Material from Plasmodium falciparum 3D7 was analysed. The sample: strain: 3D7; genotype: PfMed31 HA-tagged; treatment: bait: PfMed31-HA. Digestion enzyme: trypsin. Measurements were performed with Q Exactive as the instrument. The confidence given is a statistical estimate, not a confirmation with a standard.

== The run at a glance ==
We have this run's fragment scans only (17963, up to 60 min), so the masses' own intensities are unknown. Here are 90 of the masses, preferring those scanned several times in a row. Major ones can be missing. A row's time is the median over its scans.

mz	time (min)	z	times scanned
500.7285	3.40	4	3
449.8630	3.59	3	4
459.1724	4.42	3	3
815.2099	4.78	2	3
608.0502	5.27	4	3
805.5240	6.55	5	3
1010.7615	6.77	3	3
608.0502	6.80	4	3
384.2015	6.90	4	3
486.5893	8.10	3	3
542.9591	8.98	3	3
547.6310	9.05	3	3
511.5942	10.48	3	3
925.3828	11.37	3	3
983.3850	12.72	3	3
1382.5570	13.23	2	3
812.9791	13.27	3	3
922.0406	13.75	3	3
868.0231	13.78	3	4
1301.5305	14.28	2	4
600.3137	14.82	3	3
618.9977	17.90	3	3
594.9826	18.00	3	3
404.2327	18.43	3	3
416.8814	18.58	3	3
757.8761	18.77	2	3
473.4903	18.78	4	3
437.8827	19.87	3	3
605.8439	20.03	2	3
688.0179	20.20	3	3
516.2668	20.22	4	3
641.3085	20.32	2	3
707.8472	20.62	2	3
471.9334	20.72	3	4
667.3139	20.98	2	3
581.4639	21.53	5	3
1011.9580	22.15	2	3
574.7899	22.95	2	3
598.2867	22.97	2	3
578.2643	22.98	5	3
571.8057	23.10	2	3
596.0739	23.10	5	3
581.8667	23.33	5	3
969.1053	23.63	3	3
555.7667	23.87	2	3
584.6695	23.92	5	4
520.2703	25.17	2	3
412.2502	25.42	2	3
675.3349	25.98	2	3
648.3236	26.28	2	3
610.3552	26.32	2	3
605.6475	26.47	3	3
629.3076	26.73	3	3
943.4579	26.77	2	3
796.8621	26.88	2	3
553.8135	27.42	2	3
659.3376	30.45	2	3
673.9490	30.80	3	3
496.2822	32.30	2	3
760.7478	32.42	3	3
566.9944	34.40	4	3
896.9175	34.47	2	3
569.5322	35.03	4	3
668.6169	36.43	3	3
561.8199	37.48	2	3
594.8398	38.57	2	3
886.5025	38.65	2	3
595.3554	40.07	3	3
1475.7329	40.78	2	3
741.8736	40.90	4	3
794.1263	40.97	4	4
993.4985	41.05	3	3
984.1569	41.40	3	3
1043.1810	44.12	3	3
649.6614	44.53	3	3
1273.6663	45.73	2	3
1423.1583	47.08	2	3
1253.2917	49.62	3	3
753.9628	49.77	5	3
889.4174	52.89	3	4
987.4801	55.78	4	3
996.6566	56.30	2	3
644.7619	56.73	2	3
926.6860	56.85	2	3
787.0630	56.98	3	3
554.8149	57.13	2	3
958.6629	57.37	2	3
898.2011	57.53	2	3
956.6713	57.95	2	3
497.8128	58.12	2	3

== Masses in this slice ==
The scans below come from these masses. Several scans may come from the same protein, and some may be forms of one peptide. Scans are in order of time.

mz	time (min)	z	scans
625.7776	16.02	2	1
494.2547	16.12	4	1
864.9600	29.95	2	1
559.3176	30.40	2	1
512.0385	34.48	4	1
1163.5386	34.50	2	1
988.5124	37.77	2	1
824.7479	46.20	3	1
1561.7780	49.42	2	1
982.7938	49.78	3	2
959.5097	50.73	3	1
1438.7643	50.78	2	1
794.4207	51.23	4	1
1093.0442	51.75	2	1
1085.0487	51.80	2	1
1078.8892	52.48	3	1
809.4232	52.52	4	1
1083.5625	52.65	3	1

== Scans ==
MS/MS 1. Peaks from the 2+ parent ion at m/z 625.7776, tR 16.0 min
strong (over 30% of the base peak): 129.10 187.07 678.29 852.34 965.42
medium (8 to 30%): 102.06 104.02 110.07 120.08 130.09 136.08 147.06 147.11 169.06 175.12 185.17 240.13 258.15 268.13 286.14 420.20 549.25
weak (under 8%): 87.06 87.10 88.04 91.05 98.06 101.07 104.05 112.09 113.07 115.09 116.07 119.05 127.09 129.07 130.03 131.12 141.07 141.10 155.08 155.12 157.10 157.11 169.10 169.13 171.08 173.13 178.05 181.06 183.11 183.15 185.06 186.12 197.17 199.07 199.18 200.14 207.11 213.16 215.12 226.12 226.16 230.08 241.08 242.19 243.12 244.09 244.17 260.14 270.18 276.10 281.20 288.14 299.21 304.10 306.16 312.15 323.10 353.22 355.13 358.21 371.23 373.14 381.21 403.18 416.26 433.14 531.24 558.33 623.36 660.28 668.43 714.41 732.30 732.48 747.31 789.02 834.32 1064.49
Call: EGVLC[Propionamide]EENMR - probable
From: Elongation factor 2 (PF3D7_1451100, Q8IKW5)
Labelled peaks: 175.12 is y1 | 306.16 is y2 | 420.20 is y3 | 549.25 is y4 | 678.29 is y5 | 852.34 is y6 | 965.42 is y7 | 1064.49 is y8 | 187.07 is b2 | 286.14 is b3 | 157.11 is y1-H2O | 403.18 is y3-NH3 | 531.24 is y4-H2O | 660.28 is y5-H2O | 834.32 is y6-H2O | 169.06 is b2-H2O | 268.13 is b3-H2O | 381.21 is b4-H2O | 102.06 is a1 | 258.15 is a3 | 129.10 is int. GV-CO | 157.10 is int. GV | 185.17 is int. VL-CO | 213.16 is int. VL | 244.09 is int. EN | 260.14 is int. LC[Propionamide]-CO | 270.18 is int. GVL | 276.10 is int. C[Propionamide]E-CO | 288.14 is int. LC[Propionamide] | 304.10 is int. C[Propionamide]E | 355.13 is int. EEN-H2O | 373.14 is int. EEN | 433.14 is int. C[Propionamide]EE | 87.06 is Imm-N | 104.05 is Imm-M | 112.09 is Imm-R-NH3

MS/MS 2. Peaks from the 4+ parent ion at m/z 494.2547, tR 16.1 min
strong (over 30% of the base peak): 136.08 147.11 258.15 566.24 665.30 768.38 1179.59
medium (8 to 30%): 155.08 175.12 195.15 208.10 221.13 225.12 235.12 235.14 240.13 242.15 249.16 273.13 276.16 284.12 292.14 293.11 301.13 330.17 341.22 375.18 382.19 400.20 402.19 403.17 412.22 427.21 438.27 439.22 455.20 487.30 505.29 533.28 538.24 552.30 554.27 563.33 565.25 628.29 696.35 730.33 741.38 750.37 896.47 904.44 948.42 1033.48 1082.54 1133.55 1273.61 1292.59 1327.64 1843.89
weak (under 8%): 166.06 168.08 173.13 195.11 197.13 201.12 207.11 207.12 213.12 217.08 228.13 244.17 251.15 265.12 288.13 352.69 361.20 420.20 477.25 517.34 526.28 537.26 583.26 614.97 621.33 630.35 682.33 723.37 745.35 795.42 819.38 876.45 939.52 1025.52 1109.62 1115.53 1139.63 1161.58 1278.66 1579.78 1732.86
Call: IQGPHYVPGEKTDLYEK - secure
From: Elongation factor 2 (PF3D7_1451100, Q8IKW5)
Labelled peaks: 147.11 is y1 | 276.16 is y2 | 439.22 is y3 | 552.30 is y4 | 768.38 is y6 | 896.47 is y7 | 1025.52 is y8 | 1082.54 is y9 | 1179.59 is y10 | 1278.66 is y11 | 1732.86 is y15 | 242.15 is b2 | 533.28 is b5 | 696.35 is b6 | 795.42 is b7 | 258.15 is y2-H2O | 750.37 is y6-H2O | 1161.58 is y10-H2O | 1843.89 is y16-NH3 | 225.12 is b2-NH3 | 505.29 is a5 | 284.12 is int. PGE | 292.14 is int. GPH | 330.17 is int. TDL | 400.20 is int. HYV | 412.22 is int. PGEK | 420.20 is int. QGPH | 455.20 is int. GPHY | 628.29 is int. PGEKTD | 136.08 is Imm-Y

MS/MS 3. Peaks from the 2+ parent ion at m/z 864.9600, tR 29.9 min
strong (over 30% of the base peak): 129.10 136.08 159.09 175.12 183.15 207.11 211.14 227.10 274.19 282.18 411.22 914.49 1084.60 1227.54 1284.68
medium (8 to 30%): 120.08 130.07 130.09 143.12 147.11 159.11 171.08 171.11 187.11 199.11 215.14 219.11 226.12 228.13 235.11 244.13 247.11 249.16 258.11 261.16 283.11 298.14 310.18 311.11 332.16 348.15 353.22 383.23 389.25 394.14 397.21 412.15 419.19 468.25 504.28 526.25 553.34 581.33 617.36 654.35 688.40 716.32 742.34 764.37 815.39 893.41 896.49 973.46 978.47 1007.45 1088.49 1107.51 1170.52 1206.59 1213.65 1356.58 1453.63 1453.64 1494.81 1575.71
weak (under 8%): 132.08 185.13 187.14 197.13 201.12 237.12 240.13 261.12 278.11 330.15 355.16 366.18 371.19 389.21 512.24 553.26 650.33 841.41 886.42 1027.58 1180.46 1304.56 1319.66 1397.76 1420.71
Call: AYPLAEGLPEAIDKNK - secure
From: Elongation factor 2 (PF3D7_1451100, Q8IKW5)
Labelled peaks: 147.11 is y1 | 261.16 is y2 | 389.25 is y3 | 504.28 is y4 | 617.36 is y5 | 688.40 is y6 | 914.49 is y8 | 1027.58 is y9 | 1084.60 is y10 | 1213.65 is y11 | 1284.68 is y12 | 1397.76 is y13 | 1494.81 is y14 | 235.11 is b2 | 332.16 is b3 | 129.10 is y1-H2O | 130.09 is y1-NH3 | 244.13 is y2-NH3 | 896.49 is y8-H2O | 207.11 is a2 | 258.11 is int. AEG | 282.18 is int. PLA | 298.14 is int. PEA | 371.19 is int. LAEG | 411.22 is int. PLAE | 468.25 is int. PLAEG | 526.25 is int. PEAID | 581.33 is int. PLAEGL | 654.35 is int. PEAIDK | 136.08 is Imm-Y
Probably mixed in: M[Oxidation]YTIVEHVMVDSYK, 2+, precursor 865.91. Ions: 310.18 is y2 | 311.11 is b2 | 397.21 is y3 | 412.15 is b3 | 512.24 is y4 | 742.34 is y6 | 841.41 is y7 | 978.47 is y8 | 1206.59 is y10 | 1319.66 is y11 | 1420.71 is y12

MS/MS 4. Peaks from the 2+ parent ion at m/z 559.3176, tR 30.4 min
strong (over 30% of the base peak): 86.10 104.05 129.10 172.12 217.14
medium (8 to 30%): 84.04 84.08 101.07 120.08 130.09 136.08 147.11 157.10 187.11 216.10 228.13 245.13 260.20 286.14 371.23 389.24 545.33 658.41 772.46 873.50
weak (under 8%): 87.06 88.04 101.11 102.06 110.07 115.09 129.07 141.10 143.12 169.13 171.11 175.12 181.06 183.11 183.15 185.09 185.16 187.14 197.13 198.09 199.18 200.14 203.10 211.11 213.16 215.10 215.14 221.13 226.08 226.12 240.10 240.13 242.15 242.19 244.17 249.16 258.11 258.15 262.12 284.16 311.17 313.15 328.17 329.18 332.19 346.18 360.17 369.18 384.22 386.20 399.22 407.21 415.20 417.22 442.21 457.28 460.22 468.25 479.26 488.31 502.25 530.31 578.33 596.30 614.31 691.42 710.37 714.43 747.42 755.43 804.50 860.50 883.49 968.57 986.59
Call: MLTNIGVELK - secure
From: Elongation factor 2 (PF3D7_1451100, Q8IKW5)
Labelled peaks: 147.11 is y1 | 260.20 is y2 | 389.24 is y3 | 488.31 is y4 | 545.33 is y5 | 658.41 is y6 | 772.46 is y7 | 873.50 is y8 | 986.59 is y9 | 245.13 is b2 | 346.18 is b3 | 460.22 is b4 | 129.10 is y1-H2O | 130.09 is y1-NH3 | 242.19 is y2-H2O | 371.23 is y3-H2O | 755.43 is y7-NH3 | 968.57 is y9-H2O | 328.17 is b3-H2O | 442.21 is b4-H2O | 217.14 is a2 | 143.12 is int. IG-CO | 157.10 is int. GV | 171.11 is int. IG | 187.14 is int. LT-CO | 197.13 is int. LT-H2O | 198.09 is int. TN-H2O | 200.14 is int. NI-CO | 215.14 is int. LT | 216.10 is int. TN | 228.13 is int. NI | 286.14 is int. GVE | 311.17 is int. LTN-H2O | 329.18 is int. LTN | 384.22 is int. NIGV | 386.20 is int. TNIG | 399.22 is int. IGVE | 84.04 is Imm-E-H2O | 84.08 is Imm-K-NH3 | 86.10 is Imm-L/I | 87.06 is Imm-N | 101.11 is Imm-K | 102.06 is Imm-E | 104.05 is Imm-M

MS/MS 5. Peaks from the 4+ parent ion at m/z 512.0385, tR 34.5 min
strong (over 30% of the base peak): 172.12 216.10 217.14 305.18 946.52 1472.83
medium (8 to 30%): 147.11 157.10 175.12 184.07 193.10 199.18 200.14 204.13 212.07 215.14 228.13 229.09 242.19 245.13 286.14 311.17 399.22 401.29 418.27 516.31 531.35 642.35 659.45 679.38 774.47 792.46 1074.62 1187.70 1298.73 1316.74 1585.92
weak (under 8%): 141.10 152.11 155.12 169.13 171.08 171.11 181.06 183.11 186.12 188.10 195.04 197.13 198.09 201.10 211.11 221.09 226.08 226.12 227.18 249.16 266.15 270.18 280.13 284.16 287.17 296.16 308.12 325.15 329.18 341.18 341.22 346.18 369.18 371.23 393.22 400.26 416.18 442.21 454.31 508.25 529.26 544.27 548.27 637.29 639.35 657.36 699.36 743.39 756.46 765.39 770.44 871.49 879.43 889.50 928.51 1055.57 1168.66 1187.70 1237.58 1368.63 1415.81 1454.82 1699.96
Compared with scan 4, this peptide measures about 927.50 Da heavier. Shared peaks include scan 4's b2, b3 and y1. Shifted by that mass: that scan's y2 to 1187.70 (y11 here), y3 to 1316.74 (y12 here), y4 to 1415.81 (y13 here), y5 to 1472.83 (y14 here), y6 to 1585.92 (y15 here).
Call: MLTNIGVELKGDDKLLTGK - secure
From: Elongation factor 2 (PF3D7_1451100, Q8IKW5)
Labelled peaks: 147.11 is y1 | 204.13 is y2 | 305.18 is y3 | 418.27 is y4 | 531.35 is y5 | 659.45 is y6 | 774.47 is y7 | 889.50 is y8 | 946.52 is y9 | 1074.62 is y10 | 1187.70 is y11 | 1316.74 is y12 | 1415.81 is y13 | 1472.83 is y14 | 1585.92 is y15 | 1699.96 is y16 | 245.13 is b2 | 346.18 is b3 | 186.12 is y2-H2O | 287.17 is y3-H2O | 400.26 is y4-H2O | 756.46 is y7-H2O | 871.49 is y8-H2O | 928.51 is y9-H2O | 1298.73 is y12-H2O | 1454.82 is y14-H2O | 442.21 is b4-H2O | 217.14 is a2 | 157.10 is int. GV | 171.11 is int. IG | 188.10 is int. TN-CO | 197.13 is int. LT-H2O | 198.09 is int. TN-H2O | 199.18 is int. LL-CO | 200.14 is int. NI-CO | 215.14 is int. LT | 216.10 is int. TN | 227.18 is int. LL | 228.13 is int. NI | 242.19 is int. LK | 270.18 is int. IGV | 286.14 is int. GVE | 311.17 is int. LTN-H2O | 329.18 is int. LTN | 371.23 is int. ELK | 399.22 is int. IGVE | 416.18 is int. KGDD
Probably mixed in: NNIYDILR, 2+, precursor 510.78. Ions: 175.12 is y1 | 229.09 is b2 | 401.29 is y3 | 516.31 is y4 | 679.38 is y5 | 792.46 is y6

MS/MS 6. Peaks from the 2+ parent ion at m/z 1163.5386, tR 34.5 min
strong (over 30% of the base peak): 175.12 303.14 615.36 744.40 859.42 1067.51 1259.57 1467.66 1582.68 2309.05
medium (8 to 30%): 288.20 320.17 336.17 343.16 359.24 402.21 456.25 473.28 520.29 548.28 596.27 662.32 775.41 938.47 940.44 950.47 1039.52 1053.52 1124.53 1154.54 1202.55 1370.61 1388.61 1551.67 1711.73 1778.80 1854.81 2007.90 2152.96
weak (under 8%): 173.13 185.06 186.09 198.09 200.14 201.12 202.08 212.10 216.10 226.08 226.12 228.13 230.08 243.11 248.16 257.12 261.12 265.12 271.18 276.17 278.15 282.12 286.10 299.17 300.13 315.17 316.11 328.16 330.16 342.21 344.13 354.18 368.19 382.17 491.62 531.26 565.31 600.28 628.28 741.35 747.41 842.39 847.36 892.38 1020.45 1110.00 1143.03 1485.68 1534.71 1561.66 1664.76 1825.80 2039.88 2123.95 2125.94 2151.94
Call: YRVENLYEGPMDDEAANAIR - secure
From: Elongation factor 2 (PF3D7_1451100, Q8IKW5)
Labelled peaks: 175.12 is y1 | 288.20 is y2 | 359.24 is y3 | 473.28 is y4 | 615.36 is y6 | 744.40 is y7 | 859.42 is y8 | 1202.55 is y11 | 1259.57 is y12 | 1388.61 is y13 | 1551.67 is y14 | 1664.76 is y15 | 1778.80 is y16 | 320.17 is b2 | 548.28 is b4 | 662.32 is b5 | 775.41 is b6 | 938.47 is b7 | 1067.51 is b8 | 1124.53 is b9 | 1467.66 is b12 | 1582.68 is b13 | 1711.73 is b14 | 2151.94 is b19 | 271.18 is y2-NH3 | 342.21 is y3-NH3 | 456.25 is y4-NH3 | 842.39 is y8-NH3 | 1370.61 is y13-H2O | 303.14 is b2-NH3 | 402.21 is b3-NH3 | 531.26 is b4-NH3 | 847.36 is b14-H2O^2 | 520.29 is a4 | 747.41 is a6 | 1039.52 is a8 | 1154.54 is precursor-H2O^2 | 186.09 is int. AN | 200.14 is int. NL-CO | 228.13 is int. NL | 257.12 is int. AAN | 299.17 is int. NAI | 316.11 is int. DEA | 328.16 is int. AANA | 343.16 is int. VEN | 344.13 is int. PMD

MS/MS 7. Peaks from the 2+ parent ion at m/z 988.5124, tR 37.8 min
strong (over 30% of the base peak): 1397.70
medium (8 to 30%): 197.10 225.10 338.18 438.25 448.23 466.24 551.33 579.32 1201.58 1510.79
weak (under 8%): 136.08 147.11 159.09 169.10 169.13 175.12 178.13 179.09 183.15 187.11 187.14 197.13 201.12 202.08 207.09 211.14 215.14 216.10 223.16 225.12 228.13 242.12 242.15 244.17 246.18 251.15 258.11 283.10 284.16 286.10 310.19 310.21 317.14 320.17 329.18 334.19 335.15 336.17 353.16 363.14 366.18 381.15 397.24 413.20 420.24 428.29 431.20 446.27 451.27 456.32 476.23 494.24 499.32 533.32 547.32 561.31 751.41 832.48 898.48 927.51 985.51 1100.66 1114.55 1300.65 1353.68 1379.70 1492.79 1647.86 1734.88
Call: IQSHLPVSESFGFTSALR - secure
From: Elongation factor 2 (PF3D7_1451100, Q8IKW5)
Labelled peaks: 175.12 is y1 | 446.27 is y4 | 547.32 is y5 | 751.41 is y7 | 898.48 is y8 | 985.51 is y9 | 1114.55 is y10 | 1201.58 is y11 | 1300.65 is y12 | 1397.70 is y13 | 1510.79 is y14 | 1647.86 is y15 | 1734.88 is y16 | 242.15 is b2 | 329.18 is b3 | 466.24 is b4 | 579.32 is b5 | 1379.70 is y13-H2O | 225.12 is b2-NH3 | 448.23 is b4-H2O | 561.31 is b5-H2O | 438.25 is a4 | 551.33 is a5 | 169.10 is int. VS-H2O | 169.13 is int. PV-CO | 183.15 is int. LP-CO | 187.11 is int. VS | 197.10 is int. SH-CO | 197.13 is int. PV | 207.09 is int. SH-H2O | 211.14 is int. LP | 216.10 is int. QS | 223.16 is int. HL-CO | 225.10 is int. SH | 251.15 is int. HL | 284.16 is int. PVS | 310.21 is int. LPV | 320.17 is int. SHL-H2O | 335.15 is int. QSH-H2O | 338.18 is int. SHL | 353.16 is int. QSH | 397.24 is int. LPVS | 413.20 is int. PVSE

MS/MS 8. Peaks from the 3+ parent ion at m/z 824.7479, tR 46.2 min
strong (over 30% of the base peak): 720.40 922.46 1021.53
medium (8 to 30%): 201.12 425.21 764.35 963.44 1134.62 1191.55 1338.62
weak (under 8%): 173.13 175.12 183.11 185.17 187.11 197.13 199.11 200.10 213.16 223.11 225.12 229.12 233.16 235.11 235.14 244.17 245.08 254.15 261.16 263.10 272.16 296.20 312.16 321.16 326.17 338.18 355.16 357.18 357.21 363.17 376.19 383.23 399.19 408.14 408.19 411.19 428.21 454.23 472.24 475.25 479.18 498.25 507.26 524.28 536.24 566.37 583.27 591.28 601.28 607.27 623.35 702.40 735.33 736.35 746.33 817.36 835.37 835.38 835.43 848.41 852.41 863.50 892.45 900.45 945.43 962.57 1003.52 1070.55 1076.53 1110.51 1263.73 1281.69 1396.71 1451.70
Call: DLKDEYAQIDFIVSDPVVSYR - secure
From: Elongation factor 2 (PF3D7_1451100, Q8IKW5)
Labelled peaks: 175.12 is y1 | 338.18 is y2 | 425.21 is y3 | 524.28 is y4 | 623.35 is y5 | 720.40 is y6 | 835.43 is y7 | 922.46 is y8 | 1021.53 is y9 | 1134.62 is y10 | 1281.69 is y11 | 1396.71 is y12 | 229.12 is b2 | 357.21 is b3 | 472.24 is b4 | 601.28 is b5 | 764.35 is b6 | 835.38 is b7 | 963.44 is b8 | 1076.53 is b9 | 1191.55 is b10 | 1338.62 is b11 | 1451.70 is b12 | 321.16 is y2-NH3 | 408.19 is y3-NH3 | 507.26 is y4-NH3 | 702.40 is y6-H2O | 1003.52 is y9-H2O | 454.23 is b4-H2O | 583.27 is b5-H2O | 746.33 is b6-H2O | 945.43 is b8-H2O | 201.12 is a2 | 736.35 is a6 | 185.17 is int. IV-CO | 187.11 is int. VS | 197.13 is int. PV | 200.10 is int. AQ | 213.16 is int. IV | 233.16 is int. FI-CO | 235.11 is int. YA | 245.08 is int. DE | 261.16 is int. FI | 263.10 is int. DF | 296.20 is int. PVV | 312.16 is int. DPV | 357.18 is int. QID | 363.17 is int. YAQ | 376.19 is int. IDF | 383.23 is int. PVVS | 399.19 is int. VSDP | 408.14 is int. DEY | 428.21 is int. AQID | 475.25 is int. DFIV | 479.18 is int. DEYA | 536.24 is int. KDEY

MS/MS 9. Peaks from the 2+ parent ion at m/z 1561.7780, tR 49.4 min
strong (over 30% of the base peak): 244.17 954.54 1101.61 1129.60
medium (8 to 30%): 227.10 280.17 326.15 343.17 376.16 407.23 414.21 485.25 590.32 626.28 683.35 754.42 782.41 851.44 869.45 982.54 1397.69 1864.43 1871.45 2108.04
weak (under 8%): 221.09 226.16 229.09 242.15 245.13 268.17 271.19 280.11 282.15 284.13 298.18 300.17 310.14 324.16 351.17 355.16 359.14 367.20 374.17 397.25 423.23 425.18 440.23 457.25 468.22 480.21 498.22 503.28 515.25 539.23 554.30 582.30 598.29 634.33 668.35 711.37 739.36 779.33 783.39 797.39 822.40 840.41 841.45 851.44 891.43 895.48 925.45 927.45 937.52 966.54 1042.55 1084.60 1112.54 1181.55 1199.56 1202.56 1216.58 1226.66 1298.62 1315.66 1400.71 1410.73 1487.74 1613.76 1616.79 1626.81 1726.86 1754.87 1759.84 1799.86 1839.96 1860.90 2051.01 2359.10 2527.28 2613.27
Call: IWAFGPETIGPNLLTDNTSGIQYMNEIK - probable
From: Elongation factor 2 (PF3D7_1451100, Q8IKW5)
Labelled peaks: 503.28 is y4 | 634.33 is y5 | 797.39 is y6 | 925.45 is y7 | 1397.69 is y12 | 1613.76 is y14 | 1726.86 is y15 | 2051.01 is y18 | 2108.04 is y19 | 300.17 is b2 | 1839.96 is b17 | 783.39 is b7-H2O

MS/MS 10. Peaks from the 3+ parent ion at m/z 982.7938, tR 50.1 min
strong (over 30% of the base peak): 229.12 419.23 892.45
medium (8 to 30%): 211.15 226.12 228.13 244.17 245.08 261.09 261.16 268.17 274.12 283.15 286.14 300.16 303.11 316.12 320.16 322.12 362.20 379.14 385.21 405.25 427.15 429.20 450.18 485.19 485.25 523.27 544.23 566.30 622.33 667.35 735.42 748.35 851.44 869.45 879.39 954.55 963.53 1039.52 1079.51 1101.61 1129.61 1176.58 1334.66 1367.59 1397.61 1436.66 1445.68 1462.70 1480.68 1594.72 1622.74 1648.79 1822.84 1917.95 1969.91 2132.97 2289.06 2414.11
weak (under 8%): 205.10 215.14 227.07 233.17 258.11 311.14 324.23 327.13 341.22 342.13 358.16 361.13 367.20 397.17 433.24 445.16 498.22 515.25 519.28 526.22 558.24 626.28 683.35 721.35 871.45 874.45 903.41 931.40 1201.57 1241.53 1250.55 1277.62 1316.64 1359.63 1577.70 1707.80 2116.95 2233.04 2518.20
Call: GFC[Carbamidomethyl]QFIM[Oxidation]EPILNLC[Carbamidomethyl]QSIMNDDKEK - probable
From: Elongation factor 2 (PF3D7_1451100, Q8IKW5)
Labelled peaks: 519.28 is y4 | 748.35 is y6 | 879.39 is y7 | 1079.51 is y9 | 1367.59 is y11 | 1480.68 is y12 | 1594.72 is y13 | 1707.80 is y14 | 1917.95 is y16 | 205.10 is b2 | 1577.70 is y13-NH3 | 1436.66 is y23-NH3^2

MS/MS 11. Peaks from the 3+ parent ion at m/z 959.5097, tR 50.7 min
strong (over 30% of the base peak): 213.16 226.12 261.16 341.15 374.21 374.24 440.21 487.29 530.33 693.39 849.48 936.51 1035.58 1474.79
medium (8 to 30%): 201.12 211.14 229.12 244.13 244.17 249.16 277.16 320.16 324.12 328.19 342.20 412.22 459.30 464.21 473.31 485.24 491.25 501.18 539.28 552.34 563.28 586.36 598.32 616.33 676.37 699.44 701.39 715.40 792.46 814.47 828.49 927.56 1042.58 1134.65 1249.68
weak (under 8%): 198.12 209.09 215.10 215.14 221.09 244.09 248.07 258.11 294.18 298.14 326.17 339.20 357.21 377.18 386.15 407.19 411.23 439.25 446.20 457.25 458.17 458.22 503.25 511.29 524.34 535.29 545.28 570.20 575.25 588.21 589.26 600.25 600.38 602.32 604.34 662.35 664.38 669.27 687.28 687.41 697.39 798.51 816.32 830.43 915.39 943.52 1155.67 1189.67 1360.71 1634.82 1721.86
Call: LVEPIYLVDISC[Carbamidomethyl]PQDVVSGVYGVLNK - secure
From: Elongation factor 2 (PF3D7_1451100, Q8IKW5)
Labelled peaks: 261.16 is y2 | 374.24 is y3 | 473.31 is y4 | 530.33 is y5 | 693.39 is y6 | 792.46 is y7 | 849.48 is y8 | 936.51 is y9 | 1035.58 is y10 | 1134.65 is y11 | 1249.68 is y12 | 1474.79 is y14 | 1634.82 is y15 | 1721.86 is y16 | 213.16 is b2 | 342.20 is b3 | 439.25 is b4 | 552.34 is b5 | 715.40 is b6 | 828.49 is b7 | 927.56 is b8 | 1042.58 is b9 | 1155.67 is b10 | 244.13 is y2-NH3 | 357.21 is y3-NH3 | 676.37 is y6-NH3 | 616.33 is y12-H2O^2 | 1360.71 is y13-NH3 | 697.39 is b6-H2O | 524.34 is a5 | 687.41 is a6 | 198.12 is int. PQ-CO | 201.12 is int. IS | 211.14 is int. PI | 215.10 is int. VD | 221.09 is int. YG | 226.12 is int. PQ | 229.12 is int. VE | 244.09 is int. QD | 248.07 is int. SC[Carbamidomethyl] | 249.16 is int. IY-CO | 277.16 is int. IY | 320.16 is int. GVY | 326.17 is int. VEP | 328.19 is int. LVD | 341.15 is int. PQD | 374.21 is int. PIY | 377.18 is int. GVYG | 386.15 is int. C[Carbamidomethyl]PQ | 407.19 is int. SGVY | 440.21 is int. PQDV | 487.29 is int. PIYL | 491.25 is int. YLVD | 501.18 is int. C[Carbamidomethyl]PQD | 503.25 is int. EPIY | 539.28 is int. PQDVV | 586.36 is int. PIYLV | 701.39 is int. PIYLVD

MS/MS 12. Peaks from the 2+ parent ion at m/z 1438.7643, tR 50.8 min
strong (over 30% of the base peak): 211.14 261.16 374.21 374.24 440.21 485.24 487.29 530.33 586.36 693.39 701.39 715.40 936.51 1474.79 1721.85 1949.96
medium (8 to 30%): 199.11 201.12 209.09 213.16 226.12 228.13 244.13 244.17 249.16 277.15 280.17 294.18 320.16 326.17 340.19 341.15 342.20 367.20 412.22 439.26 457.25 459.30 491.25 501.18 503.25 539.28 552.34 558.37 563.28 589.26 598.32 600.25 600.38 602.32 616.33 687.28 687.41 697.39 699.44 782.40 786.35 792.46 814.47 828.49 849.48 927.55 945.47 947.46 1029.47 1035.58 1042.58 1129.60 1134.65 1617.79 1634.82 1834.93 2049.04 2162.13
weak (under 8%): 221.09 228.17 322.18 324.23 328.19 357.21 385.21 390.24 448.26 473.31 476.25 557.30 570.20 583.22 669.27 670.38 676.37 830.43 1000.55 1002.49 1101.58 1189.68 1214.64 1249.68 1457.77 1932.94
The same neutral mass as scan 11, at another charge and at about the same time. Recurring here: scan 11's y8, y9, y10, y11, y12, y14, y15 and y16.
Call: LVEPIYLVDISC[Carbamidomethyl]PQDVVSGVYGVLNK - secure
From: Elongation factor 2 (PF3D7_1451100, Q8IKW5)
Labelled peaks: 261.16 is y2 | 374.24 is y3 | 473.31 is y4 | 530.33 is y5 | 693.39 is y6 | 792.46 is y7 | 849.48 is y8 | 936.51 is y9 | 1035.58 is y10 | 1134.65 is y11 | 1249.68 is y12 | 1474.79 is y14 | 1634.82 is y15 | 1721.85 is y16 | 1834.93 is y17 | 1949.96 is y18 | 2049.04 is y19 | 2162.13 is y20 | 213.16 is b2 | 342.20 is b3 | 439.26 is b4 | 552.34 is b5 | 715.40 is b6 | 828.49 is b7 | 927.55 is b8 | 1042.58 is b9 | 244.13 is y2-NH3 | 357.21 is y3-NH3 | 676.37 is y6-NH3 | 1457.77 is y14-NH3 | 1617.79 is y15-NH3 | 1932.94 is y18-NH3 | 697.39 is b6-H2O | 687.41 is a6 | 201.12 is int. IS | 211.14 is int. PI | 221.09 is int. YG | 226.12 is int. PQ | 228.13 is int. LN | 249.16 is int. IY-CO | 277.15 is int. IY | 320.16 is int. GVY | 322.18 is int. EPI-H2O | 326.17 is int. VEP | 328.19 is int. LVD | 340.19 is int. EPI | 341.15 is int. PQD | 374.21 is int. PIY | 390.24 is int. IYL | 440.21 is int. PQDV | 487.29 is int. PIYL | 491.25 is int. YLVD | 501.18 is int. C[Carbamidomethyl]PQD | 503.25 is int. EPIY | 539.28 is int. PQDVV | 586.36 is int. PIYLV | 701.39 is int. PIYLVD

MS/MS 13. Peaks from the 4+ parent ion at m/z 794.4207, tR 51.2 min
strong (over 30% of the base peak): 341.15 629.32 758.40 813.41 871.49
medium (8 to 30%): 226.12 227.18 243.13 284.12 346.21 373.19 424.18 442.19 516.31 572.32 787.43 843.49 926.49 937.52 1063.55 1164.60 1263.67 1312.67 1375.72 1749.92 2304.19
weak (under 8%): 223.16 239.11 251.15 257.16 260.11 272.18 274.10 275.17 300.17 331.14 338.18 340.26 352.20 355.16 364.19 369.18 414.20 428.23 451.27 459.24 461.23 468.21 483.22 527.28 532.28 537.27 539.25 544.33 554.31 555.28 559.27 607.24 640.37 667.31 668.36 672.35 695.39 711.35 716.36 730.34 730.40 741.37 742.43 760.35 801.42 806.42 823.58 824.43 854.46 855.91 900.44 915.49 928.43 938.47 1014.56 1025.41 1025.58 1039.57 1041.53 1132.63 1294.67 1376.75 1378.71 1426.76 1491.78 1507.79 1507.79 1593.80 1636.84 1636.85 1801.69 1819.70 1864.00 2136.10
Call: KAMQLWLPAGDTLLEMIVTHLPSPADAQK - secure
From: Elongation factor 2 (PF3D7_1451100, Q8IKW5)
Labelled peaks: 275.17 is y2 | 346.21 is y3 | 461.23 is y4 | 532.28 is y5 | 629.32 is y6 | 716.36 is y7 | 813.41 is y8 | 926.49 is y9 | 1063.55 is y10 | 1164.60 is y11 | 1263.67 is y12 | 1376.75 is y13 | 1507.79 is y14 | 1636.84 is y15 | 1749.92 is y16 | 2136.10 is y20 | 2304.19 is y22 | 806.42 is y23^3 | 459.24 is b4 | 572.32 is b5 | 758.40 is b6 | 871.49 is b7 | 1039.57 is b9 | 1312.67 is b12 | 257.16 is y2-H2O | 554.31 is b5-H2O | 741.37 is b6-NH3 | 854.46 is b7-NH3 | 1294.67 is b12-H2O | 544.33 is a5 | 843.49 is a7 | 223.16 is int. HL-CO | 226.12 is int. PAG | 227.18 is int. LL | 239.11 is int. TH | 243.13 is int. LE | 251.15 is int. HL | 260.11 is int. MQ | 272.18 is int. LW-CO | 274.10 is int. GDT | 284.12 is int. PAD | 300.17 is int. LW | 331.14 is int. AMQ | 338.18 is int. VTH | 341.15 is int. PAGD | 352.20 is int. THL | 355.16 is int. PADA | 373.19 is int. MQL | 428.23 is int. QLW | 442.19 is int. PAGDT | 451.27 is int. IVTH | 468.21 is int. PSPAD | 483.22 is int. PADAQ | 539.25 is int. PSPADA | 555.28 is int. PAGDTL | 559.27 is int. MQLW

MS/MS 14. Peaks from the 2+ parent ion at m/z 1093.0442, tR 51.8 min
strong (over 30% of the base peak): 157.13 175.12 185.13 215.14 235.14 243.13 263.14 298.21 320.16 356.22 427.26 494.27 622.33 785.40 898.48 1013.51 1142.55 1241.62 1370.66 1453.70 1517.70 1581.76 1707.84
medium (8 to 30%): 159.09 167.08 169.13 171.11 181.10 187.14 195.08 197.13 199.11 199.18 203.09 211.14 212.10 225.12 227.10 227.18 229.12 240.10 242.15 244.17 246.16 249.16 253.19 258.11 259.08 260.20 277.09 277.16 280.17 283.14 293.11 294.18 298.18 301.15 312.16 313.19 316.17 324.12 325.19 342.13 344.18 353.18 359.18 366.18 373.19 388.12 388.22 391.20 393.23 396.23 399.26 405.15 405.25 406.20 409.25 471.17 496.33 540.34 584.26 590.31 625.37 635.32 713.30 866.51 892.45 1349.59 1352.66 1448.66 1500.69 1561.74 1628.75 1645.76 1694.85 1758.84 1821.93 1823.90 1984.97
Call: ALLELQM[Oxidation]EVEDIYQTFAR - secure
From: Elongation factor 2 (PF3D7_1451100, Q8IKW5)
Labelled peaks: 175.12 is y1 | 246.16 is y2 | 393.23 is y3 | 494.27 is y4 | 622.33 is y5 | 785.40 is y6 | 898.48 is y7 | 1013.51 is y8 | 1142.55 is y9 | 1241.62 is y10 | 1370.66 is y11 | 1517.70 is y12 | 1645.76 is y13 | 1758.84 is y14 | 185.13 is b2 | 298.21 is b3 | 427.26 is b4 | 540.34 is b5 | 1352.66 is y11-H2O | 1453.70 is y12-CH4SO | 1581.76 is y13-CH4SO | 1694.85 is y14-CH4SO | 1823.90 is y15-CH4SO | 409.25 is b4-H2O | 157.13 is a2 | 399.26 is a4 | 320.16 is int. TFA | 356.22 is int. LLE | 405.15 is int. QM[Oxidation]E

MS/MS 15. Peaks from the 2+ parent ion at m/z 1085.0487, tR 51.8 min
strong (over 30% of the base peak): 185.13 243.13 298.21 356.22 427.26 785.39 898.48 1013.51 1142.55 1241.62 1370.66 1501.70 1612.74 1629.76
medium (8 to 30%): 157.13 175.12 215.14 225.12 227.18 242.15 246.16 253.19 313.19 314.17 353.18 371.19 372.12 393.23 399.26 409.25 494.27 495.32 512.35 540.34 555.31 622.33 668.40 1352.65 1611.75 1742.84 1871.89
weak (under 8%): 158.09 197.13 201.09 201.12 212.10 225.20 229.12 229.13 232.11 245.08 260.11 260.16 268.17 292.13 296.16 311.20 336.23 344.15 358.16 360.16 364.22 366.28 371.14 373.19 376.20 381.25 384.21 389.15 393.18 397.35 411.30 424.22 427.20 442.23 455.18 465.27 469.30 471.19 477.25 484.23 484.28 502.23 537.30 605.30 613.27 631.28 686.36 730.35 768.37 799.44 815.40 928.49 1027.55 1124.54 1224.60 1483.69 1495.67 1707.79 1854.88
Compared with scan 14, the neutral mass is about 15.99 Da lighter. Recurring here: that scan's y4, y5, y6, y7, y8, y9, y10 and y11. Shifted by that mass: that scan's y12 to 1501.70, y13 to 1629.76, y14 to 1742.84.
Call: ALLELQMEVEDIYQTFAR - secure
From: Elongation factor 2 (PF3D7_1451100, Q8IKW5)
Labelled peaks: 175.12 is y1 | 246.16 is y2 | 393.23 is y3 | 494.27 is y4 | 622.33 is y5 | 785.39 is y6 | 898.48 is y7 | 1013.51 is y8 | 1142.55 is y9 | 1241.62 is y10 | 1370.66 is y11 | 1501.70 is y12 | 1629.76 is y13 | 1742.84 is y14 | 1871.89 is y15 | 185.13 is b2 | 298.21 is b3 | 427.26 is b4 | 540.34 is b5 | 668.40 is b6 | 799.44 is b7 | 928.49 is b8 | 1027.55 is b9 | 158.09 is y1-NH3 | 229.13 is y2-NH3 | 376.20 is y3-NH3 | 477.25 is y4-NH3 | 605.30 is y5-NH3 | 768.37 is y6-NH3 | 1124.54 is y9-H2O | 1224.60 is y10-NH3 | 1352.65 is y11-H2O | 1483.69 is y12-H2O | 1611.75 is y13-H2O | 1612.74 is y13-NH3 | 409.25 is b4-H2O | 157.13 is a2 | 399.26 is a4 | 512.35 is a5 | 201.12 is int. EV-CO | 215.14 is int. LE-CO | 225.12 is int. LE-H2O | 227.18 is int. LL | 229.12 is int. EV | 232.11 is int. QM-CO | 242.15 is int. LQ | 243.13 is int. LE | 245.08 is int. ED | 260.11 is int. QM | 292.13 is int. YQ | 344.15 is int. VED | 353.18 is int. ELQ-H2O | 356.22 is int. LLE | 358.16 is int. EVE | 360.16 is int. MEV | 371.14 is int. QME-H2O | 371.19 is int. ELQ | 373.19 is int. LQM | 389.15 is int. QME | 393.18 is int. YQT | 469.30 is int. LLEL | 484.28 is int. LELQ | 502.23 is int. ELQM

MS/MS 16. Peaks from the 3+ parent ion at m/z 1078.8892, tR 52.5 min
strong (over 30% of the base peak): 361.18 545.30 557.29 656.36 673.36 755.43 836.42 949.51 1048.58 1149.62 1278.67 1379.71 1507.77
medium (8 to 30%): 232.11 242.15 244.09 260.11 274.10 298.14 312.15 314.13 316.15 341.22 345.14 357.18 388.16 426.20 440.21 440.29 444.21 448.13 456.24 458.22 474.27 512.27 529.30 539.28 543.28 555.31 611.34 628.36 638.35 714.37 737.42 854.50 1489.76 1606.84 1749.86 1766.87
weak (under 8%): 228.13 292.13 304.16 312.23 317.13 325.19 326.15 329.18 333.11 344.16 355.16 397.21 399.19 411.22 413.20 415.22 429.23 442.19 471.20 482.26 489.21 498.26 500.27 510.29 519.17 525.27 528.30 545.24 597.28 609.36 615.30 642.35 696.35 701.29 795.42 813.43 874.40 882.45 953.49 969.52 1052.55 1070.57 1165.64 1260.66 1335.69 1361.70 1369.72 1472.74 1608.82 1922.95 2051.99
Call: VTDGALVVVDTIEGVC[Carbamidomethyl]VQTETVLYQALGER - secure
From: Elongation factor 2 (PF3D7_1451100, Q8IKW5)
Labelled peaks: 304.16 is y2 | 361.18 is y3 | 474.27 is y4 | 545.30 is y5 | 673.36 is y6 | 836.42 is y7 | 949.51 is y8 | 1048.58 is y9 | 1149.62 is y10 | 1278.67 is y11 | 1379.71 is y12 | 1507.77 is y13 | 1606.84 is y14 | 1766.87 is y15 | 1922.95 is y17 | 2051.99 is y18 | 316.15 is b3 | 444.21 is b5 | 557.29 is b6 | 656.36 is b7 | 755.43 is b8 | 854.50 is b9 | 969.52 is b10 | 1070.57 is b11 | 1369.72 is b14 | 344.16 is y3-NH3 | 1260.66 is y11-H2O | 1361.70 is y12-H2O | 1489.76 is y13-H2O | 1749.86 is y15-NH3 | 298.14 is b3-H2O | 355.16 is b4-H2O | 426.20 is b5-H2O | 539.28 is b6-H2O | 638.35 is b7-H2O | 737.42 is b8-H2O | 1052.55 is b11-H2O | 1165.64 is b12-H2O | 529.30 is a6 | 628.36 is a7 | 228.13 is int. VQ | 232.11 is int. VC[Carbamidomethyl]-CO | 242.15 is int. GAL | 244.09 is int. DGA | 260.11 is int. VC[Carbamidomethyl] | 274.10 is int. TDG | 292.13 is int. YQ | 312.23 is int. LVV | 317.13 is int. GVC[Carbamidomethyl] | 329.18 is int. VQT | 341.22 is int. GALV | 345.14 is int. TDGA | 357.18 is int. DGAL | 388.16 is int. C[Carbamidomethyl]VQ | 415.22 is int. VVDT | 429.23 is int. VDTI | 458.22 is int. VQTE | 489.21 is int. C[Carbamidomethyl]VQT

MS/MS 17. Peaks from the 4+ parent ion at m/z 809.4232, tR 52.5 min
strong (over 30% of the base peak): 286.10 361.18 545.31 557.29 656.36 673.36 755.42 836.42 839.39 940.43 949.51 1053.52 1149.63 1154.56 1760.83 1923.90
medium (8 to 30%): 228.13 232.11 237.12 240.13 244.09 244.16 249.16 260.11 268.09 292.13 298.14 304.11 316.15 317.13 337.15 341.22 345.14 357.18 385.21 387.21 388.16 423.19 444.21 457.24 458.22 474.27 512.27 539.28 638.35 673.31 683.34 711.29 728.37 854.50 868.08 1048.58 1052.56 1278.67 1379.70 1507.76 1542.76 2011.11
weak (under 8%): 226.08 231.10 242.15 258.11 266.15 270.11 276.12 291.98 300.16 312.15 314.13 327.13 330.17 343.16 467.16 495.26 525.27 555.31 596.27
Same neutral mass as scan 16, in a different charge state and at about the same time. Shared peaks include that scan's y6, y7, y8, y9, y10, y11, y12 and y13.
Call: VTDGALVVVDTIEGVC[Carbamidomethyl]VQTETVLYQALGER - secure
From: Elongation factor 2 (PF3D7_1451100, Q8IKW5)
Labelled peaks: 361.18 is y3 | 474.27 is y4 | 545.31 is y5 | 673.36 is y6 | 836.42 is y7 | 949.51 is y8 | 1048.58 is y9 | 1149.63 is y10 | 1278.67 is y11 | 1379.70 is y12 | 1507.76 is y13 | 316.15 is b3 | 444.21 is b5 | 557.29 is b6 | 656.36 is b7 | 755.42 is b8 | 854.50 is b9 | 457.24 is y4-NH3 | 298.14 is b3-H2O | 539.28 is b6-H2O | 638.35 is b7-H2O | 1052.56 is b11-H2O | 228.13 is int. VQ | 231.10 is int. TE | 232.11 is int. VC[Carbamidomethyl]-CO | 242.15 is int. GAL | 244.09 is int. DGA | 260.11 is int. VC[Carbamidomethyl] | 292.13 is int. YQ | 300.16 is int. IEG | 312.15 is int. DTI-H2O | 317.13 is int. GVC[Carbamidomethyl] | 330.17 is int. DTI | 341.22 is int. GALV | 345.14 is int. TDGA | 357.18 is int. DGAL | 388.16 is int. C[Carbamidomethyl]VQ | 458.22 is int. VQTE

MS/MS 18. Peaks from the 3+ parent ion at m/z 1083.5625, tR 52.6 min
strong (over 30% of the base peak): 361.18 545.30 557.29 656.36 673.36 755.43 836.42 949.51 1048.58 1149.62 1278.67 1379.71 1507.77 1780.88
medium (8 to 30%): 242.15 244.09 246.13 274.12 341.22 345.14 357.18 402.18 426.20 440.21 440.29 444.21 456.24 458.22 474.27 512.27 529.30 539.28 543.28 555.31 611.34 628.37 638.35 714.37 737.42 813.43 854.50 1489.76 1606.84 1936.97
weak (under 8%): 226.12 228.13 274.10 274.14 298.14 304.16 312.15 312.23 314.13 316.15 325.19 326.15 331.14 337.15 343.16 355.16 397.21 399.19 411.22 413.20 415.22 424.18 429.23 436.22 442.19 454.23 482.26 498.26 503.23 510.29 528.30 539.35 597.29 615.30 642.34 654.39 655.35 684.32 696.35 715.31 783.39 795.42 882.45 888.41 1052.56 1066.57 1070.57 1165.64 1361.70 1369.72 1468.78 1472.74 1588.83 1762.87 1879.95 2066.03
Relative to scan 17, the neutral mass is about 14.00 Da heavier. Shared peaks include that scan's y6, y7, y8, y9, y10, y11, y12 and y13.
Call: VTDGALVVVDTIEGVC[Propionamide]VQTETVLYQALGER - probable
From: Elongation factor 2 (PF3D7_1451100, Q8IKW5)
Labelled peaks: 304.16 is y2 | 361.18 is y3 | 474.27 is y4 | 545.30 is y5 | 673.36 is y6 | 836.42 is y7 | 949.51 is y8 | 1048.58 is y9 | 1149.62 is y10 | 1278.67 is y11 | 1379.71 is y12 | 1507.77 is y13 | 1606.84 is y14 | 1780.88 is y15 | 1879.95 is y16 | 1936.97 is y17 | 2066.03 is y18 | 316.15 is b3 | 444.21 is b5 | 557.29 is b6 | 656.36 is b7 | 755.43 is b8 | 854.50 is b9 | 1070.57 is b11 | 1369.72 is b14 | 1468.78 is b15 | 655.35 is y6-H2O | 1361.70 is y12-H2O | 1489.76 is y13-H2O | 1588.83 is y14-H2O | 1762.87 is y15-H2O | 298.14 is b3-H2O | 355.16 is b4-H2O | 426.20 is b5-H2O | 539.28 is b6-H2O | 638.35 is b7-H2O | 737.42 is b8-H2O | 1052.56 is b11-H2O | 1165.64 is b12-H2O | 529.30 is a6 | 628.37 is a7 | 228.13 is int. VQ | 242.15 is int. GAL | 244.09 is int. DGA | 246.13 is int. VC[Propionamide]-CO | 274.10 is int. TDG | 274.12 is int. VC[Propionamide] | 312.23 is int. LVV | 331.14 is int. GVC[Propionamide] | 341.22 is int. GALV | 345.14 is int. TDGA | 357.18 is int. DGAL | 402.18 is int. C[Propionamide]VQ | 415.22 is int. VVDT | 429.23 is int. VDTI | 458.22 is int. VQTE | 503.23 is int. C[Propionamide]VQT

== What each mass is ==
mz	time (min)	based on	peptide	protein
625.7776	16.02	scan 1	EGVLC[Propionamide]EENMR	Elongation factor 2 (Q8IKW5)
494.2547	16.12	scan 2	IQGPHYVPGEKTDLYEK	Elongation factor 2 (Q8IKW5)
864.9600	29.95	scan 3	AYPLAEGLPEAIDKNK	Elongation factor 2 (Q8IKW5)
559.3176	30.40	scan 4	MLTNIGVELK	Elongation factor 2 (Q8IKW5)
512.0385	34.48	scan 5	MLTNIGVELKGDDKLLTGK	Elongation factor 2 (Q8IKW5)
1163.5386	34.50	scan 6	YRVENLYEGPMDDEAANAIR	Elongation factor 2 (Q8IKW5)
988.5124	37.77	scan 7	IQSHLPVSESFGFTSALR	Elongation factor 2 (Q8IKW5)
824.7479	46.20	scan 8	DLKDEYAQIDFIVSDPVVSYR	Elongation factor 2 (Q8IKW5)
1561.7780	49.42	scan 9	IWAFGPETIGPNLLTDNTSGIQYMNEIK	Elongation factor 2 (Q8IKW5)
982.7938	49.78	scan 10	GFC[Carbamidomethyl]QFIM[Oxidation]EPILNLC[Carbamidomethyl]QSIMNDDKEK	Elongation factor 2 (Q8IKW5)
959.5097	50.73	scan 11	LVEPIYLVDISC[Carbamidomethyl]PQDVVSGVYGVLNK	Elongation factor 2 (Q8IKW5)
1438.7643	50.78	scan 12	LVEPIYLVDISC[Carbamidomethyl]PQDVVSGVYGVLNK	Elongation factor 2 (Q8IKW5)
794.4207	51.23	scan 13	KAMQLWLPAGDTLLEMIVTHLPSPADAQK	Elongation factor 2 (Q8IKW5)
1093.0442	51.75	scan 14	ALLELQM[Oxidation]EVEDIYQTFAR	Elongation factor 2 (Q8IKW5)
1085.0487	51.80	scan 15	ALLELQMEVEDIYQTFAR	Elongation factor 2 (Q8IKW5)
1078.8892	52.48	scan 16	VTDGALVVVDTIEGVC[Carbamidomethyl]VQTETVLYQALGER	Elongation factor 2 (Q8IKW5)
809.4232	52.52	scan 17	VTDGALVVVDTIEGVC[Carbamidomethyl]VQTETVLYQALGER	Elongation factor 2 (Q8IKW5)
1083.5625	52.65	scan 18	VTDGALVVVDTIEGVC[Propionamide]VQTETVLYQALGER	Elongation factor 2 (Q8IKW5)

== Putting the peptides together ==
- Scans 1, 2, 3, 4, 5, 6, 7, 8, 9, 10, 11, 12, 13, 14, 15, 16, 17 and 18: 14 peptides of Elongation factor 2 (PF3D7_1451100, Q8IKW5). These scans cover residues 115-144, 157-174, 262-285, 289-307, 312-360, 403-419, 534-554, 580-595, 623-650, 663-672, 714-739 and 758-775 of its 832 residues.